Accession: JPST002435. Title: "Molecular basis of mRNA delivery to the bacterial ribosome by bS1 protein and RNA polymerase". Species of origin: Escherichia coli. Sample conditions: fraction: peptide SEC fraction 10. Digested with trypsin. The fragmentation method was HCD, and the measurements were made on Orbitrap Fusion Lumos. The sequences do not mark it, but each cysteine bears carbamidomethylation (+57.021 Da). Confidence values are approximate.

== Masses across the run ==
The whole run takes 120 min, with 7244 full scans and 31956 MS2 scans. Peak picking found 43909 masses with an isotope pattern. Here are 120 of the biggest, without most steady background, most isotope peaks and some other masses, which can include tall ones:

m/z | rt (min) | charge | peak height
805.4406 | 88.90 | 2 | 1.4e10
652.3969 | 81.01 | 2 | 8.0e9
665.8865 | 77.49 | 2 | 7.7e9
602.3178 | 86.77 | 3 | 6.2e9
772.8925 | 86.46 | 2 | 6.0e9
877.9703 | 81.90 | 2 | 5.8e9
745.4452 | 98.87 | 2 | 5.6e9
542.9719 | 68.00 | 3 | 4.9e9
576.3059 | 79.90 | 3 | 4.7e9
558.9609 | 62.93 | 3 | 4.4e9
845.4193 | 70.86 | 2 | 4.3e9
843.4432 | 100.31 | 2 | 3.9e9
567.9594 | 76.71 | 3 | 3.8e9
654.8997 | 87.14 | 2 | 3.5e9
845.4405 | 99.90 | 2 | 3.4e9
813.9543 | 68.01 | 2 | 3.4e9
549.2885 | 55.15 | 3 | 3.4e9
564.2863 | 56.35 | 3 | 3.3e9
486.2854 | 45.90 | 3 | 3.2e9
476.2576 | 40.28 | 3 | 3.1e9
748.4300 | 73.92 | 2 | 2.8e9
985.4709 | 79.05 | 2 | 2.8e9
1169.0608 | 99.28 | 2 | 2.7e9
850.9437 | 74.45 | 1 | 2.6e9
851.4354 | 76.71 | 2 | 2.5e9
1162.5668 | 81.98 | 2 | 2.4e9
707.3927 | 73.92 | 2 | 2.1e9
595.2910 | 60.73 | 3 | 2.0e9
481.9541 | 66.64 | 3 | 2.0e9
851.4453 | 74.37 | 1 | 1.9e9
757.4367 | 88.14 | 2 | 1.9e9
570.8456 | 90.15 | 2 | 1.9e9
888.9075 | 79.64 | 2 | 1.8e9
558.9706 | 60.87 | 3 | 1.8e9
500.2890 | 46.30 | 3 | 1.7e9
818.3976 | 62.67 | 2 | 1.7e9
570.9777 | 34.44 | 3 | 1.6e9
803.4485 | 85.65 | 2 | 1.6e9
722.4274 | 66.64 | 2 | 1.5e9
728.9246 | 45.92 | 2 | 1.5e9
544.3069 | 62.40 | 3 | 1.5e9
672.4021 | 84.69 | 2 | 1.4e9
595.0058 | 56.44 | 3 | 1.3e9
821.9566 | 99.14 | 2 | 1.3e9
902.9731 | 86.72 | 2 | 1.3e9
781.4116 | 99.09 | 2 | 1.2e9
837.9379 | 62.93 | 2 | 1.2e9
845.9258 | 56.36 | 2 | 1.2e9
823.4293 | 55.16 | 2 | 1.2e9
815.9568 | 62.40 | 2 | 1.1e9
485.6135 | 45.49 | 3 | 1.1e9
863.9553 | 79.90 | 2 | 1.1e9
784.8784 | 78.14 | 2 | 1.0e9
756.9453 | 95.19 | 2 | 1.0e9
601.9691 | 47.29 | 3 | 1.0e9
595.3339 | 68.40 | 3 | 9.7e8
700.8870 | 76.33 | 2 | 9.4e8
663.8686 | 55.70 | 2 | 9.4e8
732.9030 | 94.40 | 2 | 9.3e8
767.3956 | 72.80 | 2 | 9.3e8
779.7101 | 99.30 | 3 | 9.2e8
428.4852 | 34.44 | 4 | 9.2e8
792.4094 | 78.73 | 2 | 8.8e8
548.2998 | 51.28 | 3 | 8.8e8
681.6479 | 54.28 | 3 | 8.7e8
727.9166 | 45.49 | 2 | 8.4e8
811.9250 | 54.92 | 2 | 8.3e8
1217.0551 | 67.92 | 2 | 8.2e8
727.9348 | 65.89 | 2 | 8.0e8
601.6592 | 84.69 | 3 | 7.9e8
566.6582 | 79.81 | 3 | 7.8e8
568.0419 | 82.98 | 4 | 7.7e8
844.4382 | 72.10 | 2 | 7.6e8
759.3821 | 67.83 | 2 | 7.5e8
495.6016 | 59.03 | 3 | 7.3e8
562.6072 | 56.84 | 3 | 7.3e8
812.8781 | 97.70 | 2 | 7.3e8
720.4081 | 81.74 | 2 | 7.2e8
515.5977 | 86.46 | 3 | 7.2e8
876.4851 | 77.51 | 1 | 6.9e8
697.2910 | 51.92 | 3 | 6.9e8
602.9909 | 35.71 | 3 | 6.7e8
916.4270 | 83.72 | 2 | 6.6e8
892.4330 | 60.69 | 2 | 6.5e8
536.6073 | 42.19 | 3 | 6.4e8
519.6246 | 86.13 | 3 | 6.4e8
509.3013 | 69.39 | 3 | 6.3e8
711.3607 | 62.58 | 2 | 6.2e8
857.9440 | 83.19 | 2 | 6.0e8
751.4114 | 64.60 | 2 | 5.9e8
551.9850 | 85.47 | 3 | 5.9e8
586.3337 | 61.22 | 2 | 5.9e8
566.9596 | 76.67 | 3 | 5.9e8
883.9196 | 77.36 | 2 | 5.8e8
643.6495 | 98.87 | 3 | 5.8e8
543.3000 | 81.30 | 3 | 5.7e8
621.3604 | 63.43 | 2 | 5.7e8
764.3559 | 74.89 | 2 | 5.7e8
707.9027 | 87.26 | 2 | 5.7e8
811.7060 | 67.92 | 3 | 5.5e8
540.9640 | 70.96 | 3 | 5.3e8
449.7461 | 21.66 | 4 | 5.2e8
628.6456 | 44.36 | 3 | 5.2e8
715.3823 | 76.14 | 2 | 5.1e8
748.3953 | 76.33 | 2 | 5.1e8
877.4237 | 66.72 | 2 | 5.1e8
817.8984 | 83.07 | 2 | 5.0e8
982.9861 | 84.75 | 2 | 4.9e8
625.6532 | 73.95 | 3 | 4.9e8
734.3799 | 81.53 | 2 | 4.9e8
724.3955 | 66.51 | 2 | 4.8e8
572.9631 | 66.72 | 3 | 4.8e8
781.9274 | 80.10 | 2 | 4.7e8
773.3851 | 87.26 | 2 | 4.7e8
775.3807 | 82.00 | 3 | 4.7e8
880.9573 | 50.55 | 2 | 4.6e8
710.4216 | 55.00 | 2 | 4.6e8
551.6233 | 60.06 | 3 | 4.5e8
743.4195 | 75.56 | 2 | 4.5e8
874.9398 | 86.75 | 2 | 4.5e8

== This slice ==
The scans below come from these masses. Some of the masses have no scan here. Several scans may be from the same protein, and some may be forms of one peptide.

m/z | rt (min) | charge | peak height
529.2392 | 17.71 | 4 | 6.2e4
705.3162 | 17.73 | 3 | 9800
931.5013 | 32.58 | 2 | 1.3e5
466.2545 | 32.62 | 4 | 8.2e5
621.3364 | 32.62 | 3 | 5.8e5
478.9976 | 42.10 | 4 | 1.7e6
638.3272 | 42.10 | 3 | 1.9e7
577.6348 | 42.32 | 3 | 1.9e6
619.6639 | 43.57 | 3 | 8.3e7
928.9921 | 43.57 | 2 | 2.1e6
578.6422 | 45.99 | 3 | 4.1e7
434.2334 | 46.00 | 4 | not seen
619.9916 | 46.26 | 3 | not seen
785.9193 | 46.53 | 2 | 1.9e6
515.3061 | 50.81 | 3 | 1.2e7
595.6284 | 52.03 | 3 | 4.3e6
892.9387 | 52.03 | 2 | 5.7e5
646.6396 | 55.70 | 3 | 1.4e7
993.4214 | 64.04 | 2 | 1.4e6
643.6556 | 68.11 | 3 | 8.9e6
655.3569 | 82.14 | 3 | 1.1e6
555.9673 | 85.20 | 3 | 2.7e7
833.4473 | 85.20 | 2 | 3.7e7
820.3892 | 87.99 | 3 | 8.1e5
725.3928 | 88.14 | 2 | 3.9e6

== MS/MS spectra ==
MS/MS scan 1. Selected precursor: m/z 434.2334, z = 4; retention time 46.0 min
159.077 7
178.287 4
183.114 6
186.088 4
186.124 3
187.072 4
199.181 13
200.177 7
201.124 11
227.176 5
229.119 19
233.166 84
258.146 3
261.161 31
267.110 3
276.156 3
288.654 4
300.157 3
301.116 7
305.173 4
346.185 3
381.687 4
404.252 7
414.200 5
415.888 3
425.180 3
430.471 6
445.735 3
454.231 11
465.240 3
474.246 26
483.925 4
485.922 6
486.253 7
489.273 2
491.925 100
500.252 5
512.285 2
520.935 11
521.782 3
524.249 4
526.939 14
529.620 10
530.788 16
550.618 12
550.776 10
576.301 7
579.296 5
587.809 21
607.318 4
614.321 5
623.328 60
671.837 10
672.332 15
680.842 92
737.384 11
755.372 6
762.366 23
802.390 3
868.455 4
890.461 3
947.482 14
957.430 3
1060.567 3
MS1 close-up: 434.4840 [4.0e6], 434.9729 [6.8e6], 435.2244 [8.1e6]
Fragment annotation: 276.156 (y2) | 404.252 (y3) | 576.301 (y5) | 288.654 (y5²⁺) | 762.366 (y7) | 381.687 (y7²⁺) | 890.461 (y8) | 445.735 (y8²⁺) | 947.482 (y9) | 474.246 (y9²⁺) | 1060.567 (y10) | 530.788 (y10²⁺) | 587.809 (y11²⁺) | 623.328 (y12²⁺) | 415.888 (y12³⁺) | 680.842 (y13²⁺) | 454.231 (y13³⁺) | 737.384 (y14²⁺) | 491.925 (y14³⁺) | 529.620 (y15³⁺) | 261.161 (b2) | 489.273 (b4) | 258.146 (y2-H2O) | 465.240 (y9-H2O²⁺) | 521.782 (y10-H2O²⁺) | 579.296 (y11-NH3²⁺) | 614.321 (y12-H2O²⁺) | 671.837 (y13-H2O²⁺) | 672.332 (y13-NH3²⁺) | 233.166 (a2) | 186.088 (int(AN)) | 186.124 (int(GK)) | 187.072 (int(DA)) | 199.181 (int(LL-CO)) | 201.124 (int(LD-CO)) | 227.176 (int(LL)) | 229.119 (int(LD)) | 300.157 (int(LDA)) | 301.116 (int(DAN)) | 414.200 (int(LDAN))
Match: FLLDANLGKGEGDKEK - almost certain, 99%
Likely also present: SAEHVLTMLNEHEVK, 4+, precursor 434.97. Ions: 159.077 (b2) | 425.180 (b4) | 512.285 (y4) | 524.249 (b5) | 755.372 (y6) | 868.455 (y7)

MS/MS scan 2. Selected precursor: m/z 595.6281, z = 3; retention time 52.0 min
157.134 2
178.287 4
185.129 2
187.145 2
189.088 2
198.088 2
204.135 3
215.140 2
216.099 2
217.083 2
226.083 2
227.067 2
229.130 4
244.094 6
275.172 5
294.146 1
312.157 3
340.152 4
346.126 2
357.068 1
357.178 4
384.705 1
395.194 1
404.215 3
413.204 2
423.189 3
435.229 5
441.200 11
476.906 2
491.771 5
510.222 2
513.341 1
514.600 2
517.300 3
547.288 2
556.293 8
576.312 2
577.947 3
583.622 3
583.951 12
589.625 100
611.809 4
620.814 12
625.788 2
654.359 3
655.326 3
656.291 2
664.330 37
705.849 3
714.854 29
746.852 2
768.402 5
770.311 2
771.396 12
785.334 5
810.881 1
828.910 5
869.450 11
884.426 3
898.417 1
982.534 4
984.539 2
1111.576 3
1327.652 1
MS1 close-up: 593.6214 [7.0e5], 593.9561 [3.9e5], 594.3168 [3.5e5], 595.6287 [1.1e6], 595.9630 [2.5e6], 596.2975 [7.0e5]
Fragment annotation: 204.135 (y2) | 275.172 (y3) | 404.215 (y4) | 517.300 (y5) | 654.359 (y6) | 768.402 (y7) | 384.705 (y7²⁺) | 869.450 (y8) | 435.229 (y8²⁺) | 982.534 (y9) | 491.771 (y9²⁺) | 1111.576 (y10) | 556.293 (y10²⁺) | 620.814 (y11²⁺) | 1327.652 (y12) | 664.330 (y12²⁺) | 714.854 (y13²⁺) | 476.906 (y13³⁺) | 771.396 (y14²⁺) | 514.600 (y14³⁺) | 828.910 (y15²⁺) | 244.094 (b2) | 357.178 (b3) | 547.288 (y10-H2O²⁺) | 611.809 (y11-H2O²⁺) | 655.326 (y12-H2O²⁺) | 705.849 (y13-H2O²⁺) | 226.083 (b2-H2O) | 227.067 (b2-NH3) | 340.152 (b3-NH3) | 441.200 (b4-NH3) | 656.291 (b6-H2O) | 785.334 (b7-H2O) | 898.417 (b8-H2O) | 625.788 (b11-H2O²⁺) | 746.852 (b13-H2O²⁺) | 810.881 (b15-H2O²⁺) | 216.099 (a2) | 589.625 (precursor-H2O³⁺) | 187.145 (int(LT-CO)) | 189.088 (int(TS)) | 215.140 (int(LT)) | 217.083 (int(SE)) | 346.126 (int(SEE))
Match: QDLTSEEITNHIEAGK - almost certain, 99%

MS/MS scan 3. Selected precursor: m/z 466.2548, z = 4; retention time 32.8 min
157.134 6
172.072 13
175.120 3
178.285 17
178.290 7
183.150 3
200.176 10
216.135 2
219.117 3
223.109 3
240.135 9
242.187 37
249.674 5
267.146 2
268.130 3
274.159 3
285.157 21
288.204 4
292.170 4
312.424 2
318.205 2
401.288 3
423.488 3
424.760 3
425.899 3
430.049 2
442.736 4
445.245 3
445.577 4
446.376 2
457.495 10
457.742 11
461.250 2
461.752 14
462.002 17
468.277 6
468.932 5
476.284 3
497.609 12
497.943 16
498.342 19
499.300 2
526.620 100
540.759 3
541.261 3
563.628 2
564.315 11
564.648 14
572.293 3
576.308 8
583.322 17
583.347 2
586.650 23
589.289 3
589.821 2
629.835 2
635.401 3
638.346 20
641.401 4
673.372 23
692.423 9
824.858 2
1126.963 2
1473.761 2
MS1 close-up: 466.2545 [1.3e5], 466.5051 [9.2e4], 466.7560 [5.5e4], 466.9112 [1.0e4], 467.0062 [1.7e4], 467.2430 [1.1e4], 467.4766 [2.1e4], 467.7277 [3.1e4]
Fragment annotation: 175.120 (y1) | 288.204 (y2) | 401.288 (y3) | 498.342 (y4) | 249.674 (y4²⁺) | 635.401 (y5) | 318.205 (y5²⁺) | 692.423 (y6) | 424.760 (y8²⁺) | 468.277 (y9²⁺) | 589.821 (y11²⁺) | 638.346 (y12²⁺) | 425.899 (y12³⁺) | 497.609 (y14³⁺) | 526.620 (y15³⁺) | 564.315 (y16³⁺) | 423.488 (y16⁴⁺) | 583.322 (y17³⁺) | 172.072 (b2) | 285.157 (b3) | 629.835 (y12-NH3²⁺) | 267.146 (b3-H2O) | 268.130 (b3-NH3) | 461.752 (precursor-H2O⁴⁺) | 462.002 (precursor-NH3⁴⁺) | 216.135 (int(SK)) | 497.943 (y14³⁺ iso1) | 564.648 (y16³⁺ iso1)
Match: NGLSSKPNESGVGHPILR - almost certain, 99%

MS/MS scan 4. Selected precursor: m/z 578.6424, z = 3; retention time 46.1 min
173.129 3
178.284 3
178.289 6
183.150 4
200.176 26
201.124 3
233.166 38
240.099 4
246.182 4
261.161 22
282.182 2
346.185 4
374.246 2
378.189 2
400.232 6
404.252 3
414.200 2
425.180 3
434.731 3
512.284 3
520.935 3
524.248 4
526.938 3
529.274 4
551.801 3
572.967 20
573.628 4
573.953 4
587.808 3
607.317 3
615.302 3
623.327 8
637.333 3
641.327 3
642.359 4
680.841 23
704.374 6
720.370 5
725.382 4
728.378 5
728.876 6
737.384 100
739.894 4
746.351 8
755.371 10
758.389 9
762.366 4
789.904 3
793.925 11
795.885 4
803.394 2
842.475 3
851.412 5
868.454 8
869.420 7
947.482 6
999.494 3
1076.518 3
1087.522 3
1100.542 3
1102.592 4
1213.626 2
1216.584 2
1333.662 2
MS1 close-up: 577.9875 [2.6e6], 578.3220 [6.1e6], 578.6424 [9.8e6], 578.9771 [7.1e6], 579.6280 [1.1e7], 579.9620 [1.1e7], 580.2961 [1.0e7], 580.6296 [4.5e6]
Same neutral mass as scan 1, in a different charge state and at about the same time. Shared peaks include that scan's b2, y3, y7, y9, y11²⁺, y12²⁺, y13²⁺ and y14²⁺.
Fragment annotation: 404.252 (y3) | 762.366 (y7) | 947.482 (y9) | 587.808 (y11²⁺) | 623.327 (y12²⁺) | 680.841 (y13²⁺) | 737.384 (y14²⁺) | 793.925 (y15²⁺) | 261.161 (b2) | 374.246 (b3) | 728.378 (y14-H2O²⁺) | 728.876 (y14-NH3²⁺) | 233.166 (a2) | 572.967 (precursor-NH3³⁺) | 414.200 (int(LDAN))
Match: FLLDANLGKGEGDKEK - almost certain, 99%
Likely also present: SAEHVLTMLNEHEVK, 3+, precursor 579.63. Ions: 246.182 (y2) | 425.180 (b4) | 512.284 (y4) | 524.248 (b5) | 637.333 (b6) | 641.327 (y5) | 755.371 (y6) | 868.454 (y7) | 869.420 (b8) | 999.494 (y8) | 1100.542 (y9) | 1213.626 (y10)

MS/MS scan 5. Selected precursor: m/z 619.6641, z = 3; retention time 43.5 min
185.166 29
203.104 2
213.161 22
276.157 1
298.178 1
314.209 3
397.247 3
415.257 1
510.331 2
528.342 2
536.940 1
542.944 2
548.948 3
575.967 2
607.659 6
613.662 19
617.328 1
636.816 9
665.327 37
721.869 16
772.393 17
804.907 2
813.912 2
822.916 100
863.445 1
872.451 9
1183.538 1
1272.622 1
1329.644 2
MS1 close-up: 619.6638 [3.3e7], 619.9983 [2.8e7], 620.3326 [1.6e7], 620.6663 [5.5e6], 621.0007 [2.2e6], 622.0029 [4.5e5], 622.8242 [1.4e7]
Fragment annotation: 276.157 (y2) | 617.328 (y5) | 1272.622 (y11) | 636.816 (y11²⁺) | 1329.644 (y12) | 665.327 (y12²⁺) | 721.869 (y13²⁺) | 772.393 (y14²⁺) | 822.916 (y15²⁺) | 548.948 (y15³⁺) | 872.451 (y16²⁺) | 213.161 (b2) | 314.209 (b3) | 415.257 (b4) | 528.342 (b5) | 813.912 (y15-H2O²⁺) | 863.445 (y16-H2O²⁺) | 397.247 (b4-H2O) | 510.331 (b5-H2O) | 185.166 (a2) | 613.662 (precursor-H2O³⁺) | 203.104 (int(TT))
Match: IVTTLGPATDRDNNLEK - almost certain, 99%

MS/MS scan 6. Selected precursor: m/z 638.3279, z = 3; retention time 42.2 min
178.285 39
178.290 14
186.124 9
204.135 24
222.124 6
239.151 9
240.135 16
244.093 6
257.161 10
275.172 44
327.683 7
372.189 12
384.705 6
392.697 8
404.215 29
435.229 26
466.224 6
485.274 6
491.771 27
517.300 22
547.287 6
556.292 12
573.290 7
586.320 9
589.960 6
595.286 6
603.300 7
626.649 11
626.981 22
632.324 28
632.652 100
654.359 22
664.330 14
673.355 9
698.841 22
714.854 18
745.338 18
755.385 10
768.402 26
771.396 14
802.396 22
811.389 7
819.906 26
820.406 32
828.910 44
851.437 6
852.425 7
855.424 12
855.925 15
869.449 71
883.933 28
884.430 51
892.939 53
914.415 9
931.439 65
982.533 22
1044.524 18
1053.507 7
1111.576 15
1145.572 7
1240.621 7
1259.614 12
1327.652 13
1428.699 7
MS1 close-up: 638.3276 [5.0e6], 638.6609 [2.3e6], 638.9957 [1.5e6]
Against scan 2, the neutral mass is about 128.10 Da heavier. Shared peaks include that scan's y9²⁺, y10, y10²⁺, y12, y12²⁺, y13²⁺, y14²⁺ and y15²⁺. Moved by the same mass: scan 2's b2 to 372.189 (b3 here), b3 to 485.274 (b4 here).
Fragment annotation: 204.135 (y2) | 275.172 (y3) | 404.215 (y4) | 517.300 (y5) | 654.359 (y6) | 327.683 (y6²⁺) | 768.402 (y7) | 384.705 (y7²⁺) | 869.449 (y8) | 435.229 (y8²⁺) | 982.533 (y9) | 491.771 (y9²⁺) | 1111.576 (y10) | 556.292 (y10²⁺) | 1240.621 (y11) | 1327.652 (y12) | 664.330 (y12²⁺) | 1428.699 (y13) | 714.854 (y13²⁺) | 771.396 (y14²⁺) | 828.910 (y15²⁺) | 892.939 (y16²⁺) | 257.161 (b2) | 372.189 (b3) | 485.274 (b4) | 586.320 (b5) | 673.355 (b6) | 802.396 (b7) | 931.439 (b8) | 466.224 (b8²⁺) | 1044.524 (b9) | 1145.572 (b10) | 573.290 (b10²⁺) | 1259.614 (b11) | 698.841 (b12²⁺) | 755.385 (b13²⁺) | 819.906 (b14²⁺) | 855.424 (b15²⁺) | 883.933 (b16²⁺) | 186.124 (y2-H2O) | 851.437 (y8-H2O) | 852.425 (y8-NH3) | 547.287 (y10-H2O²⁺) | 884.430 (y16-NH3²⁺) | 239.151 (b2-H2O) | 240.135 (b2-NH3) | 392.697 (b7-H2O²⁺) | 914.415 (b8-NH3) | 811.389 (b14-NH3²⁺) | 632.324 (precursor-H2O³⁺) | 632.652 (precursor-NH3³⁺) | 244.093 (int(QD)) | 820.406 (b14²⁺ iso1) | 855.925 (b15²⁺ iso1)
Match: KQDLTSEEITNHIEAGK - almost certain, 99%

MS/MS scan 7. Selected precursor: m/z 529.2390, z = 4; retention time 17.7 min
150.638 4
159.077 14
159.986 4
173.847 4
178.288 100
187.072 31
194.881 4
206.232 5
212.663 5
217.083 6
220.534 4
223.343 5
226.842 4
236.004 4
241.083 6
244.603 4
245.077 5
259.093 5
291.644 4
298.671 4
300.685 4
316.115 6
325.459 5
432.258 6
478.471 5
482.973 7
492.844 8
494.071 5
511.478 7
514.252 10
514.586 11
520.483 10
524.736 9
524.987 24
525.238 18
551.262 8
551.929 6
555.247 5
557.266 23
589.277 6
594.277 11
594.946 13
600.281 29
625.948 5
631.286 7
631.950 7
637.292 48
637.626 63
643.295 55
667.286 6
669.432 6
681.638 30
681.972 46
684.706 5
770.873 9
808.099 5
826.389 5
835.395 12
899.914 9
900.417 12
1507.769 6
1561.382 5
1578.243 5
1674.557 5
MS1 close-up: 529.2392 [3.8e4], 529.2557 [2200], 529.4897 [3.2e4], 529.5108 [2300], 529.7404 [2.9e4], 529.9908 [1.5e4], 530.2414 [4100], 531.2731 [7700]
Fragment annotation: 432.258 (y3) | 770.873 (y12²⁺) | 514.252 (y12³⁺) | 835.395 (y13²⁺) | 557.266 (y13³⁺) | 899.914 (y14²⁺) | 643.295 (y15³⁺) | 681.638 (y16³⁺) | 511.478 (y16⁴⁺) | 187.072 (b2) | 316.115 (b3) | 826.389 (y13-H2O²⁺) | 159.077 (a2) | 524.736 (precursor-H2O⁴⁺) | 524.987 (precursor-NH3⁴⁺) | 514.586 (y12³⁺ iso1) | 525.238 (precursor-NH3⁴⁺ iso1) | 681.972 (y16³⁺ iso1) | 900.417 (y14²⁺ iso1)
Match: ADEEENNLHEEKDEERK - highly likely, 90%

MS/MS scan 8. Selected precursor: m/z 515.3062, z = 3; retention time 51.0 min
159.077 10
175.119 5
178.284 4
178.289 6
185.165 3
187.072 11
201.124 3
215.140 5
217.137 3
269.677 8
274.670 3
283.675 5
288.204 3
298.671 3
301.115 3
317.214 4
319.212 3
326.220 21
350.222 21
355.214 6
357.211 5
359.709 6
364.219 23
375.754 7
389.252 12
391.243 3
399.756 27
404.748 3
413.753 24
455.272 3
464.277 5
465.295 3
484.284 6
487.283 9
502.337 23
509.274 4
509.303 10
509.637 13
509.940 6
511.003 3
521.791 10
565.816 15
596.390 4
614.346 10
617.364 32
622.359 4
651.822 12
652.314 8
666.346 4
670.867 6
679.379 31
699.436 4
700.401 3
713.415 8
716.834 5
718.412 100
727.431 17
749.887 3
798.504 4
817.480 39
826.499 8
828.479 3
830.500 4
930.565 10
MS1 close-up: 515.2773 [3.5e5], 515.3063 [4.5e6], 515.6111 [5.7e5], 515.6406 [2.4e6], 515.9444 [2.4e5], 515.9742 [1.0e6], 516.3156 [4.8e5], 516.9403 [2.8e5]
Fragment annotation: 175.119 (y1) | 288.204 (y2) | 389.252 (y3) | 502.337 (y4) | 617.364 (y5) | 718.412 (y6) | 359.709 (y6²⁺) | 817.480 (y7) | 930.565 (y8) | 614.346 (b5) | 727.431 (b6) | 364.219 (b6²⁺) | 826.499 (b7) | 413.753 (b7²⁺) | 464.277 (b8²⁺) | 521.791 (b9²⁺) | 700.401 (y6-H2O) | 465.295 (b4-H2O) | 298.671 (b5-H2O²⁺) | 355.214 (b6-H2O²⁺) | 404.748 (b7-H2O²⁺) | 455.272 (b8-H2O²⁺) | 699.436 (a6) | 798.504 (a7) | 509.303 (precursor-H2O³⁺) | 201.124 (int(VT)) | 215.140 (int(LT)) | 509.637 (precursor-H2O³⁺ iso1)
Match: RKPTMLVTDLTLR - almost certain, 99%

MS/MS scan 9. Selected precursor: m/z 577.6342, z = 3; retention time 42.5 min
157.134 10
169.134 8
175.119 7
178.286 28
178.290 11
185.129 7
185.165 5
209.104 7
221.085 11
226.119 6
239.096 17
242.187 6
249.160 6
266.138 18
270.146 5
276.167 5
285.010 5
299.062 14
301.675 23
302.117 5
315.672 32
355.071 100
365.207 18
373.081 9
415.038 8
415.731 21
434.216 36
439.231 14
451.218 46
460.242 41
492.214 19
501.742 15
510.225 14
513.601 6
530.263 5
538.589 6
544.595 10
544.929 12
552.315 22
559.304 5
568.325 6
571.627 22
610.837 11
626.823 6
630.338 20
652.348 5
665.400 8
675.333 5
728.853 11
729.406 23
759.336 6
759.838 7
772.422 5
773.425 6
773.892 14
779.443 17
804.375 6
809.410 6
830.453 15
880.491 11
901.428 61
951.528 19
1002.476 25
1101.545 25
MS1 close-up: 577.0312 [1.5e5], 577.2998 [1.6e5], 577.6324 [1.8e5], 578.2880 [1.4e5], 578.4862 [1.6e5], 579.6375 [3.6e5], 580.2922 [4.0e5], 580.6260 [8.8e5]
Fragment annotation: 175.119 (y1) | 675.333 (y5) | 804.375 (y6) | 901.428 (y7) | 451.218 (y7²⁺) | 1002.476 (y8) | 501.742 (y8²⁺) | 1101.545 (y9) | 209.104 (b2) | 434.216 (b4) | 266.138 (b5²⁺) | 630.338 (b6) | 315.672 (b6²⁺) | 729.406 (b7) | 365.207 (b7²⁺) | 830.453 (b8) | 415.731 (b8²⁺) | 571.627 (precursor-H2O³⁺) | 226.119 (int(PQ))
Match: HAPQPVVTPEEEELR - highly likely, 90%

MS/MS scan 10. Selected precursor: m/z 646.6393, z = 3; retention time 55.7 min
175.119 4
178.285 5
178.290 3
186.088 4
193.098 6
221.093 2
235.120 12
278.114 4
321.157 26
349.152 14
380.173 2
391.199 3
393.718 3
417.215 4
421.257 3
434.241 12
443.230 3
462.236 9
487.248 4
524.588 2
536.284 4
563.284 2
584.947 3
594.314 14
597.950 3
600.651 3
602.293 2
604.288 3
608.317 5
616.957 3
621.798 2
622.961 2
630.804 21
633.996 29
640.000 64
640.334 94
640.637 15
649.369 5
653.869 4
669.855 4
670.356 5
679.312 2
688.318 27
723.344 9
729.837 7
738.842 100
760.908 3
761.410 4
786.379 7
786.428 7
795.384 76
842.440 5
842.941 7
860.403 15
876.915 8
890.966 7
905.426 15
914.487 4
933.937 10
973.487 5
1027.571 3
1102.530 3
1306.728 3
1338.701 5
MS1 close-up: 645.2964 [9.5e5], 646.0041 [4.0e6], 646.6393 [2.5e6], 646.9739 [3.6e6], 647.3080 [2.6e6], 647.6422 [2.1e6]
Fragment annotation: 175.119 (y1) | 608.317 (y5) | 723.344 (y6) | 860.403 (y7) | 973.487 (y8) | 487.248 (y8²⁺) | 1102.530 (y9) | 602.293 (y10²⁺) | 630.804 (y11²⁺) | 688.318 (y12²⁺) | 738.842 (y13²⁺) | 795.384 (y14²⁺) | 876.915 (y15²⁺) | 584.947 (y15³⁺) | 905.426 (y16²⁺) | 933.937 (y17²⁺) | 622.961 (y17³⁺) | 186.088 (b3) | 349.152 (b4) | 462.236 (b5) | 563.284 (b6) | 621.798 (y11-H2O²⁺) | 679.312 (y12-H2O²⁺) | 729.837 (y13-H2O²⁺) | 786.379 (y14-H2O²⁺) | 321.157 (a4) | 434.241 (a5) | 640.637 (precursor-H2O³⁺) | 193.098 (int(GY-CO)) | 221.093 (int(GY)) | 278.114 (int(GGY)) | 391.199 (int(GGYL))
Match: AGGYLTDGTELHDTNFAR - almost certain, 99%

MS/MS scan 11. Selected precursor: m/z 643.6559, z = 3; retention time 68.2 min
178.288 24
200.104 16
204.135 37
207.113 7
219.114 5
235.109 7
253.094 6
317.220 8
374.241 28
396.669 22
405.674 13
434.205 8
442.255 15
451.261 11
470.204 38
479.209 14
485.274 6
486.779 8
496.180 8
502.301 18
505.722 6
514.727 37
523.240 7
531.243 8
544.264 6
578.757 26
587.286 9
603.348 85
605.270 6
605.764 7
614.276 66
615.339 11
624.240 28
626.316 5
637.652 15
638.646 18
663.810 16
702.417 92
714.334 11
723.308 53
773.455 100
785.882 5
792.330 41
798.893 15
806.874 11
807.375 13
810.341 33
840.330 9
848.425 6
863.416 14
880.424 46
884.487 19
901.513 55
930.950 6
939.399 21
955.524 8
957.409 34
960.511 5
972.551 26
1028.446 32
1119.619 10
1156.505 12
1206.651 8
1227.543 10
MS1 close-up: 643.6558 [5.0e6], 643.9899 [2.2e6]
Fragment annotation: 204.135 (y2) | 317.220 (y3) | 374.241 (y4) | 502.301 (y5) | 603.348 (y6) | 702.417 (y7) | 773.455 (y8) | 901.513 (y9) | 451.261 (y9²⁺) | 972.551 (y10) | 486.779 (y10²⁺) | 1119.619 (y11) | 1206.651 (y12) | 253.094 (b2) | 496.180 (b4) | 624.240 (b5) | 723.308 (b6) | 810.341 (b7) | 405.674 (b7²⁺) | 957.409 (b8) | 479.209 (b8²⁺) | 1028.446 (b9) | 514.727 (b9²⁺) | 1156.505 (b10) | 578.757 (b10²⁺) | 1227.543 (b11) | 614.276 (b11²⁺) | 663.810 (b12²⁺) | 714.334 (b13²⁺) | 806.874 (b15²⁺) | 863.416 (b16²⁺) | 485.274 (y5-NH3) | 884.487 (y9-NH3) | 442.255 (y9-H2O²⁺) | 955.524 (y10-NH3) | 792.330 (b7-H2O) | 396.669 (b7-H2O²⁺) | 939.399 (b8-H2O) | 470.204 (b8-H2O²⁺) | 505.722 (b9-H2O²⁺) | 605.270 (b11-H2O²⁺) | 605.764 (b11-NH3²⁺) | 637.652 (precursor-H2O³⁺) | 200.104 (int(AQ)) | 207.113 (int(SF-CO)) | 219.114 (int(FA)) | 235.109 (int(SF)) | 434.205 (int(SFAQ)) | 807.375 (b15²⁺ iso1)
Match: DHNEQVSFAQAVTQGLGK - almost certain, 98%

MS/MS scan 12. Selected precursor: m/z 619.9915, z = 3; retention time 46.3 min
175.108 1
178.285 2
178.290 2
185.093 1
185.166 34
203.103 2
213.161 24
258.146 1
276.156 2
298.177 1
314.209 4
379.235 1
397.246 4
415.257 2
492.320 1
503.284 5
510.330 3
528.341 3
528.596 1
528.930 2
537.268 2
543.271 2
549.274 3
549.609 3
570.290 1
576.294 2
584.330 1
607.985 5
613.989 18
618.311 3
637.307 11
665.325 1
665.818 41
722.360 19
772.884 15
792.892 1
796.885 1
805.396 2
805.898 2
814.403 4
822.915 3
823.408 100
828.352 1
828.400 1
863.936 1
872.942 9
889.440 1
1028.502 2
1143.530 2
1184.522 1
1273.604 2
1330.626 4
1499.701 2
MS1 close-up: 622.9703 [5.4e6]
Against scan 5, the neutral mass is about 0.98 Da heavier. Shared peaks include scan 5's b2, b3, b4, b5 and y2. Shifted by that mass, divided by the ion's charge: that scan's y5 to 618.311, y11 to 1273.604, y11²⁺ to 637.307, y12 to 1330.626, y12²⁺ to 665.818.
Fragment annotation: 276.156 (y2) | 503.284 (y4) | 618.311 (y5) | 889.440 (y7) | 1273.604 (y11) | 637.307 (y11²⁺) | 1330.626 (y12) | 665.818 (y12²⁺) | 722.360 (y13²⁺) | 772.884 (y14²⁺) | 823.408 (y15²⁺) | 549.274 (y15³⁺) | 872.942 (y16²⁺) | 213.161 (b2) | 314.209 (b3) | 415.257 (b4) | 528.341 (b5) | 258.146 (y2-H2O) | 814.403 (y15-H2O²⁺) | 863.936 (y16-H2O²⁺) | 397.246 (b4-H2O) | 510.330 (b5-H2O) | 185.166 (a2) | 613.989 (precursor-H2O³⁺) | 175.108 (int(TT-CO)) | 185.093 (int(TT-H2O)) | 203.103 (int(TT)) | 549.609 (y15³⁺ iso1)
Match: IVTTLGPATDRDN(deam)NLEK - highly likely, 95%

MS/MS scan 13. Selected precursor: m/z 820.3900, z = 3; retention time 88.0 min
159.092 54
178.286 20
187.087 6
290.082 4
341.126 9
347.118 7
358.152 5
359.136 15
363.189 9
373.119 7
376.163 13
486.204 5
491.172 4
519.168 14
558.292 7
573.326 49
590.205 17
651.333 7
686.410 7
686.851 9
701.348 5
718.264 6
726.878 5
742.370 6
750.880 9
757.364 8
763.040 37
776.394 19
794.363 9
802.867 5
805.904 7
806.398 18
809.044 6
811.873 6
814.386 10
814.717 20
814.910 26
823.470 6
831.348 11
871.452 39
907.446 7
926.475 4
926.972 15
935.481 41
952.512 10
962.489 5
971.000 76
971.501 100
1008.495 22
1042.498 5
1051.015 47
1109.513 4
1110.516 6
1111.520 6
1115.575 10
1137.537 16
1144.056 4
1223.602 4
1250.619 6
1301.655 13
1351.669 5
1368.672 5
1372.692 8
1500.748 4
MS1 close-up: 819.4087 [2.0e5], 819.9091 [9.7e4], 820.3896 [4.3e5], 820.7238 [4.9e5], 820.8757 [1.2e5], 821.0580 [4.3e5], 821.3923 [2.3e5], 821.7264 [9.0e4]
Fragment annotation: 363.189 (y3) | 573.326 (y5) | 686.410 (y6) | 823.470 (y7) | 952.512 (y8) | 1115.575 (y9) | 558.292 (y9²⁺) | 1301.655 (y10) | 651.333 (y10²⁺) | 1372.692 (y11) | 686.851 (y11²⁺) | 1500.748 (y12) | 750.880 (y12²⁺) | 814.910 (y13²⁺) | 871.452 (y14²⁺) | 935.481 (y15²⁺) | 971.000 (y16²⁺) | 1051.015 (y17²⁺) | 1144.056 (y18²⁺) | 763.040 (y18³⁺) | 359.136 (b3) | 519.168 (b4) | 590.205 (b5) | 718.264 (b6) | 831.348 (b7) | 742.370 (y12-NH3²⁺) | 805.904 (y13-H2O²⁺) | 806.398 (y13-NH3²⁺) | 926.475 (y15-H2O²⁺) | 926.972 (y15-NH3²⁺) | 962.489 (y16-NH3²⁺) | 1042.498 (y17-NH3²⁺) | 341.126 (b3-H2O) | 491.172 (a4) | 814.386 (precursor-H2O³⁺) | 814.717 (precursor-NH3³⁺) | 347.118 (int(WC)) | 159.092 (imm(W)) | 971.501 (y16²⁺ iso1)
Match: GDWCAQLQQAWYEHIPLSEK - almost certain, 99%

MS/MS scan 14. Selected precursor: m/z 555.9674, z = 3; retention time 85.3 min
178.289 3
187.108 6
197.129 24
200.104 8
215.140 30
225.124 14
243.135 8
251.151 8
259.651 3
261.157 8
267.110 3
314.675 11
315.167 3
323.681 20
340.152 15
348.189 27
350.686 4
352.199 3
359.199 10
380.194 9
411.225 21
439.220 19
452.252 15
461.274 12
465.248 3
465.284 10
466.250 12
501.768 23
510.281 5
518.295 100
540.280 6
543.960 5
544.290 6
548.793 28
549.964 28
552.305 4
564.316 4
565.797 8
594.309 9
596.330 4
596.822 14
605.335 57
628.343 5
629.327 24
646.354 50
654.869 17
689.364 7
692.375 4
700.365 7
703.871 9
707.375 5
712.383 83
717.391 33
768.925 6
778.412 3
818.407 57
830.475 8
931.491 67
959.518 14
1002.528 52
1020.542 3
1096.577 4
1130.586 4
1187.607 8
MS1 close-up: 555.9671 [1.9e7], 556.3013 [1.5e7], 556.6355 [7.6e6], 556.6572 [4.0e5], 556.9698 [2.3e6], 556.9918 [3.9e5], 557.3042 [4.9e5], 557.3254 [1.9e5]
Fragment annotation: 261.157 (y2) | 348.189 (y3) | 461.274 (y4) | 518.295 (y5) | 259.651 (y5²⁺) | 646.354 (y6) | 323.681 (y6²⁺) | 717.391 (y7) | 359.199 (y7²⁺) | 830.475 (y8) | 959.518 (y9) | 1096.577 (y10) | 548.793 (y10²⁺) | 605.335 (y11²⁺) | 654.869 (y12²⁺) | 712.383 (y13²⁺) | 768.925 (y14²⁺) | 243.135 (b2) | 707.375 (b6) | 1020.542 (b9) | 628.343 (y6-H2O) | 629.327 (y6-NH3) | 314.675 (y6-H2O²⁺) | 315.167 (y6-NH3²⁺) | 700.365 (y7-NH3) | 350.686 (y7-NH3²⁺) | 540.280 (y10-NH3²⁺) | 596.330 (y11-H2O²⁺) | 596.822 (y11-NH3²⁺) | 703.871 (y13-NH3²⁺) | 225.124 (b2-H2O) | 340.152 (b3-H2O) | 439.220 (b4-H2O) | 552.305 (b5-H2O) | 689.364 (b6-H2O) | 818.407 (b7-H2O) | 931.491 (b8-H2O) | 466.250 (b8-H2O²⁺) | 1002.528 (b9-H2O) | 501.768 (b9-H2O²⁺) | 1130.586 (b10-H2O) | 565.797 (b10-H2O²⁺) | 1187.607 (b11-H2O) | 594.309 (b11-H2O²⁺) | 215.140 (a2) | 549.964 (precursor-H2O³⁺) | 200.104 (int(AQ)) | 251.151 (int(LH)) | 267.110 (int(HE)) | 380.194 (int(LHE)) | 465.248 (int(DVLH))
Match: ELDVLHELAQGLSNK - almost certain, 99%

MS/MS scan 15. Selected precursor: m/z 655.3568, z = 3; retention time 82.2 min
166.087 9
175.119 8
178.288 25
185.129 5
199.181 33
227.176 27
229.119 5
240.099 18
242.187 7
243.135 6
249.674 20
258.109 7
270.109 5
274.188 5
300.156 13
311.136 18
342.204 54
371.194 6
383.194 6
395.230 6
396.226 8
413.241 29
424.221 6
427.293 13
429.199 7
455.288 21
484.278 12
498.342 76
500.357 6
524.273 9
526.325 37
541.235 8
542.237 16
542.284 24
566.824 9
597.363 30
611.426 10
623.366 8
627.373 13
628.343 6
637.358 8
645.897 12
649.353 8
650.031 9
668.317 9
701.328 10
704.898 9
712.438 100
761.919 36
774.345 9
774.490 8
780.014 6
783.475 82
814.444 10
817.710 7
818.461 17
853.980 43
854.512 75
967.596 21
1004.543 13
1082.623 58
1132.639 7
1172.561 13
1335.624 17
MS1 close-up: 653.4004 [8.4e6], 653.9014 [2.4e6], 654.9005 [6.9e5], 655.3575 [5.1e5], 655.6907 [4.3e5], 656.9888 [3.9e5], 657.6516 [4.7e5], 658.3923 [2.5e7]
Fragment annotation: 175.119 (y1) | 498.342 (y4) | 249.674 (y4²⁺) | 611.426 (y5) | 774.490 (y6) | 1004.543 (y8) | 1132.639 (y9) | 566.824 (y9²⁺) | 623.366 (y10²⁺) | 704.898 (y11²⁺) | 761.919 (y12²⁺) | 818.461 (y13²⁺) | 853.980 (y14²⁺) | 258.109 (b2) | 240.099 (b2-H2O) | 311.136 (b3-H2O) | 424.221 (b4-H2O) | 701.328 (b6-H2O) | 1172.561 (b10-H2O) | 1335.624 (b11-H2O) | 668.317 (b11-H2O²⁺) | 649.353 (precursor-H2O³⁺)
Match: EQAINYLKDDYLPLIR - almost certain, 99%

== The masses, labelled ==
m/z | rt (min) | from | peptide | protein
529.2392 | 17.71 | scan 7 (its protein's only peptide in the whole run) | ADEEENNLHEEKDEERK | fdoH (rests on one peptide)
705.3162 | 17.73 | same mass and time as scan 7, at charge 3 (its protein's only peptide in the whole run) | ADEEENNLHEEKDEERK | fdoH (rests on one peptide)
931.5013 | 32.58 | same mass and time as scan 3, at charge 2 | NGLSSKPNESGVGHPILR | hsdS
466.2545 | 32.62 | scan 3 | NGLSSKPNESGVGHPILR | hsdS
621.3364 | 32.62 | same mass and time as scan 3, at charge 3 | NGLSSKPNESGVGHPILR | hsdS
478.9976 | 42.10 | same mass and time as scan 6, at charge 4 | KQDLTSEEITNHIEAGK | rdgC
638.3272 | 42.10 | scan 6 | KQDLTSEEITNHIEAGK | rdgC
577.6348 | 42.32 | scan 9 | HAPQPVVTPEEEELR | poxB
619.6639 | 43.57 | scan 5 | IVTTLGPATDRDNNLEK | pykA
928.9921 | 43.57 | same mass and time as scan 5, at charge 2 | IVTTLGPATDRDNNLEK | pykA
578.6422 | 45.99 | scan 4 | FLLDANLGKGEGDKEK | pykA
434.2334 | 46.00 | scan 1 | FLLDANLGKGEGDKEK | pykA
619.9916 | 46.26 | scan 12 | IVTTLGPATDRDN(deam)NLEK | pykA
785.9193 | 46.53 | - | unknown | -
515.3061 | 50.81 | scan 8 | RKPTMLVTDLTLR | katG1 (or a close relative)
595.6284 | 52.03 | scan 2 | QDLTSEEITNHIEAGK | rdgC
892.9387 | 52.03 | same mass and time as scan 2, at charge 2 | QDLTSEEITNHIEAGK | rdgC
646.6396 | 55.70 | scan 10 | AGGYLTDGTELHDTNFAR | poxB
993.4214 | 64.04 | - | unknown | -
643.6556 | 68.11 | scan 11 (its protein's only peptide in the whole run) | DHNEQVSFAQAVTQGLGK | thrC (rests on one peptide)
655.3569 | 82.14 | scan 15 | EQAINYLKDDYLPLIR | hsdS
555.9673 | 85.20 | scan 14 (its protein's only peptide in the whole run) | ELDVLHELAQGLSNK | narP (rests on one peptide)
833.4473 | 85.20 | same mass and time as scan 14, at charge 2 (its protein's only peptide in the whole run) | ELDVLHELAQGLSNK | narP (rests on one peptide)
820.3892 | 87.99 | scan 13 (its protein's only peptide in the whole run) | GDWCAQLQQAWYEHIPLSEK | fabY (rests on one peptide)
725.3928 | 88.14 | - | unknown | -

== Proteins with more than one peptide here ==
- Scans 1, 4, 5 and 12: 2 peptides of Pyruvate kinase II (pykA, P21599). These scans cover residues 10-26 and 94-109 of its 480 residues.
- Scans 2 and 6: 2 peptides of Recombination-associated protein RdgC (rdgC, Q8XEA1). These scans cover residues 211-227 of its 303 residues.
- Scans 3 and 15: 2 peptides of Type I restriction enzyme EcoKI specificity subunit (hsdS, P05719). These scans cover residues 30-45 and 237-254 of its 464 residues.
- Scans 9 and 10: 2 peptides of Pyruvate dehydrogenase [ubiquinone] (poxB, P07003). These scans cover residues 178-192 and 472-489 of its 572 residues.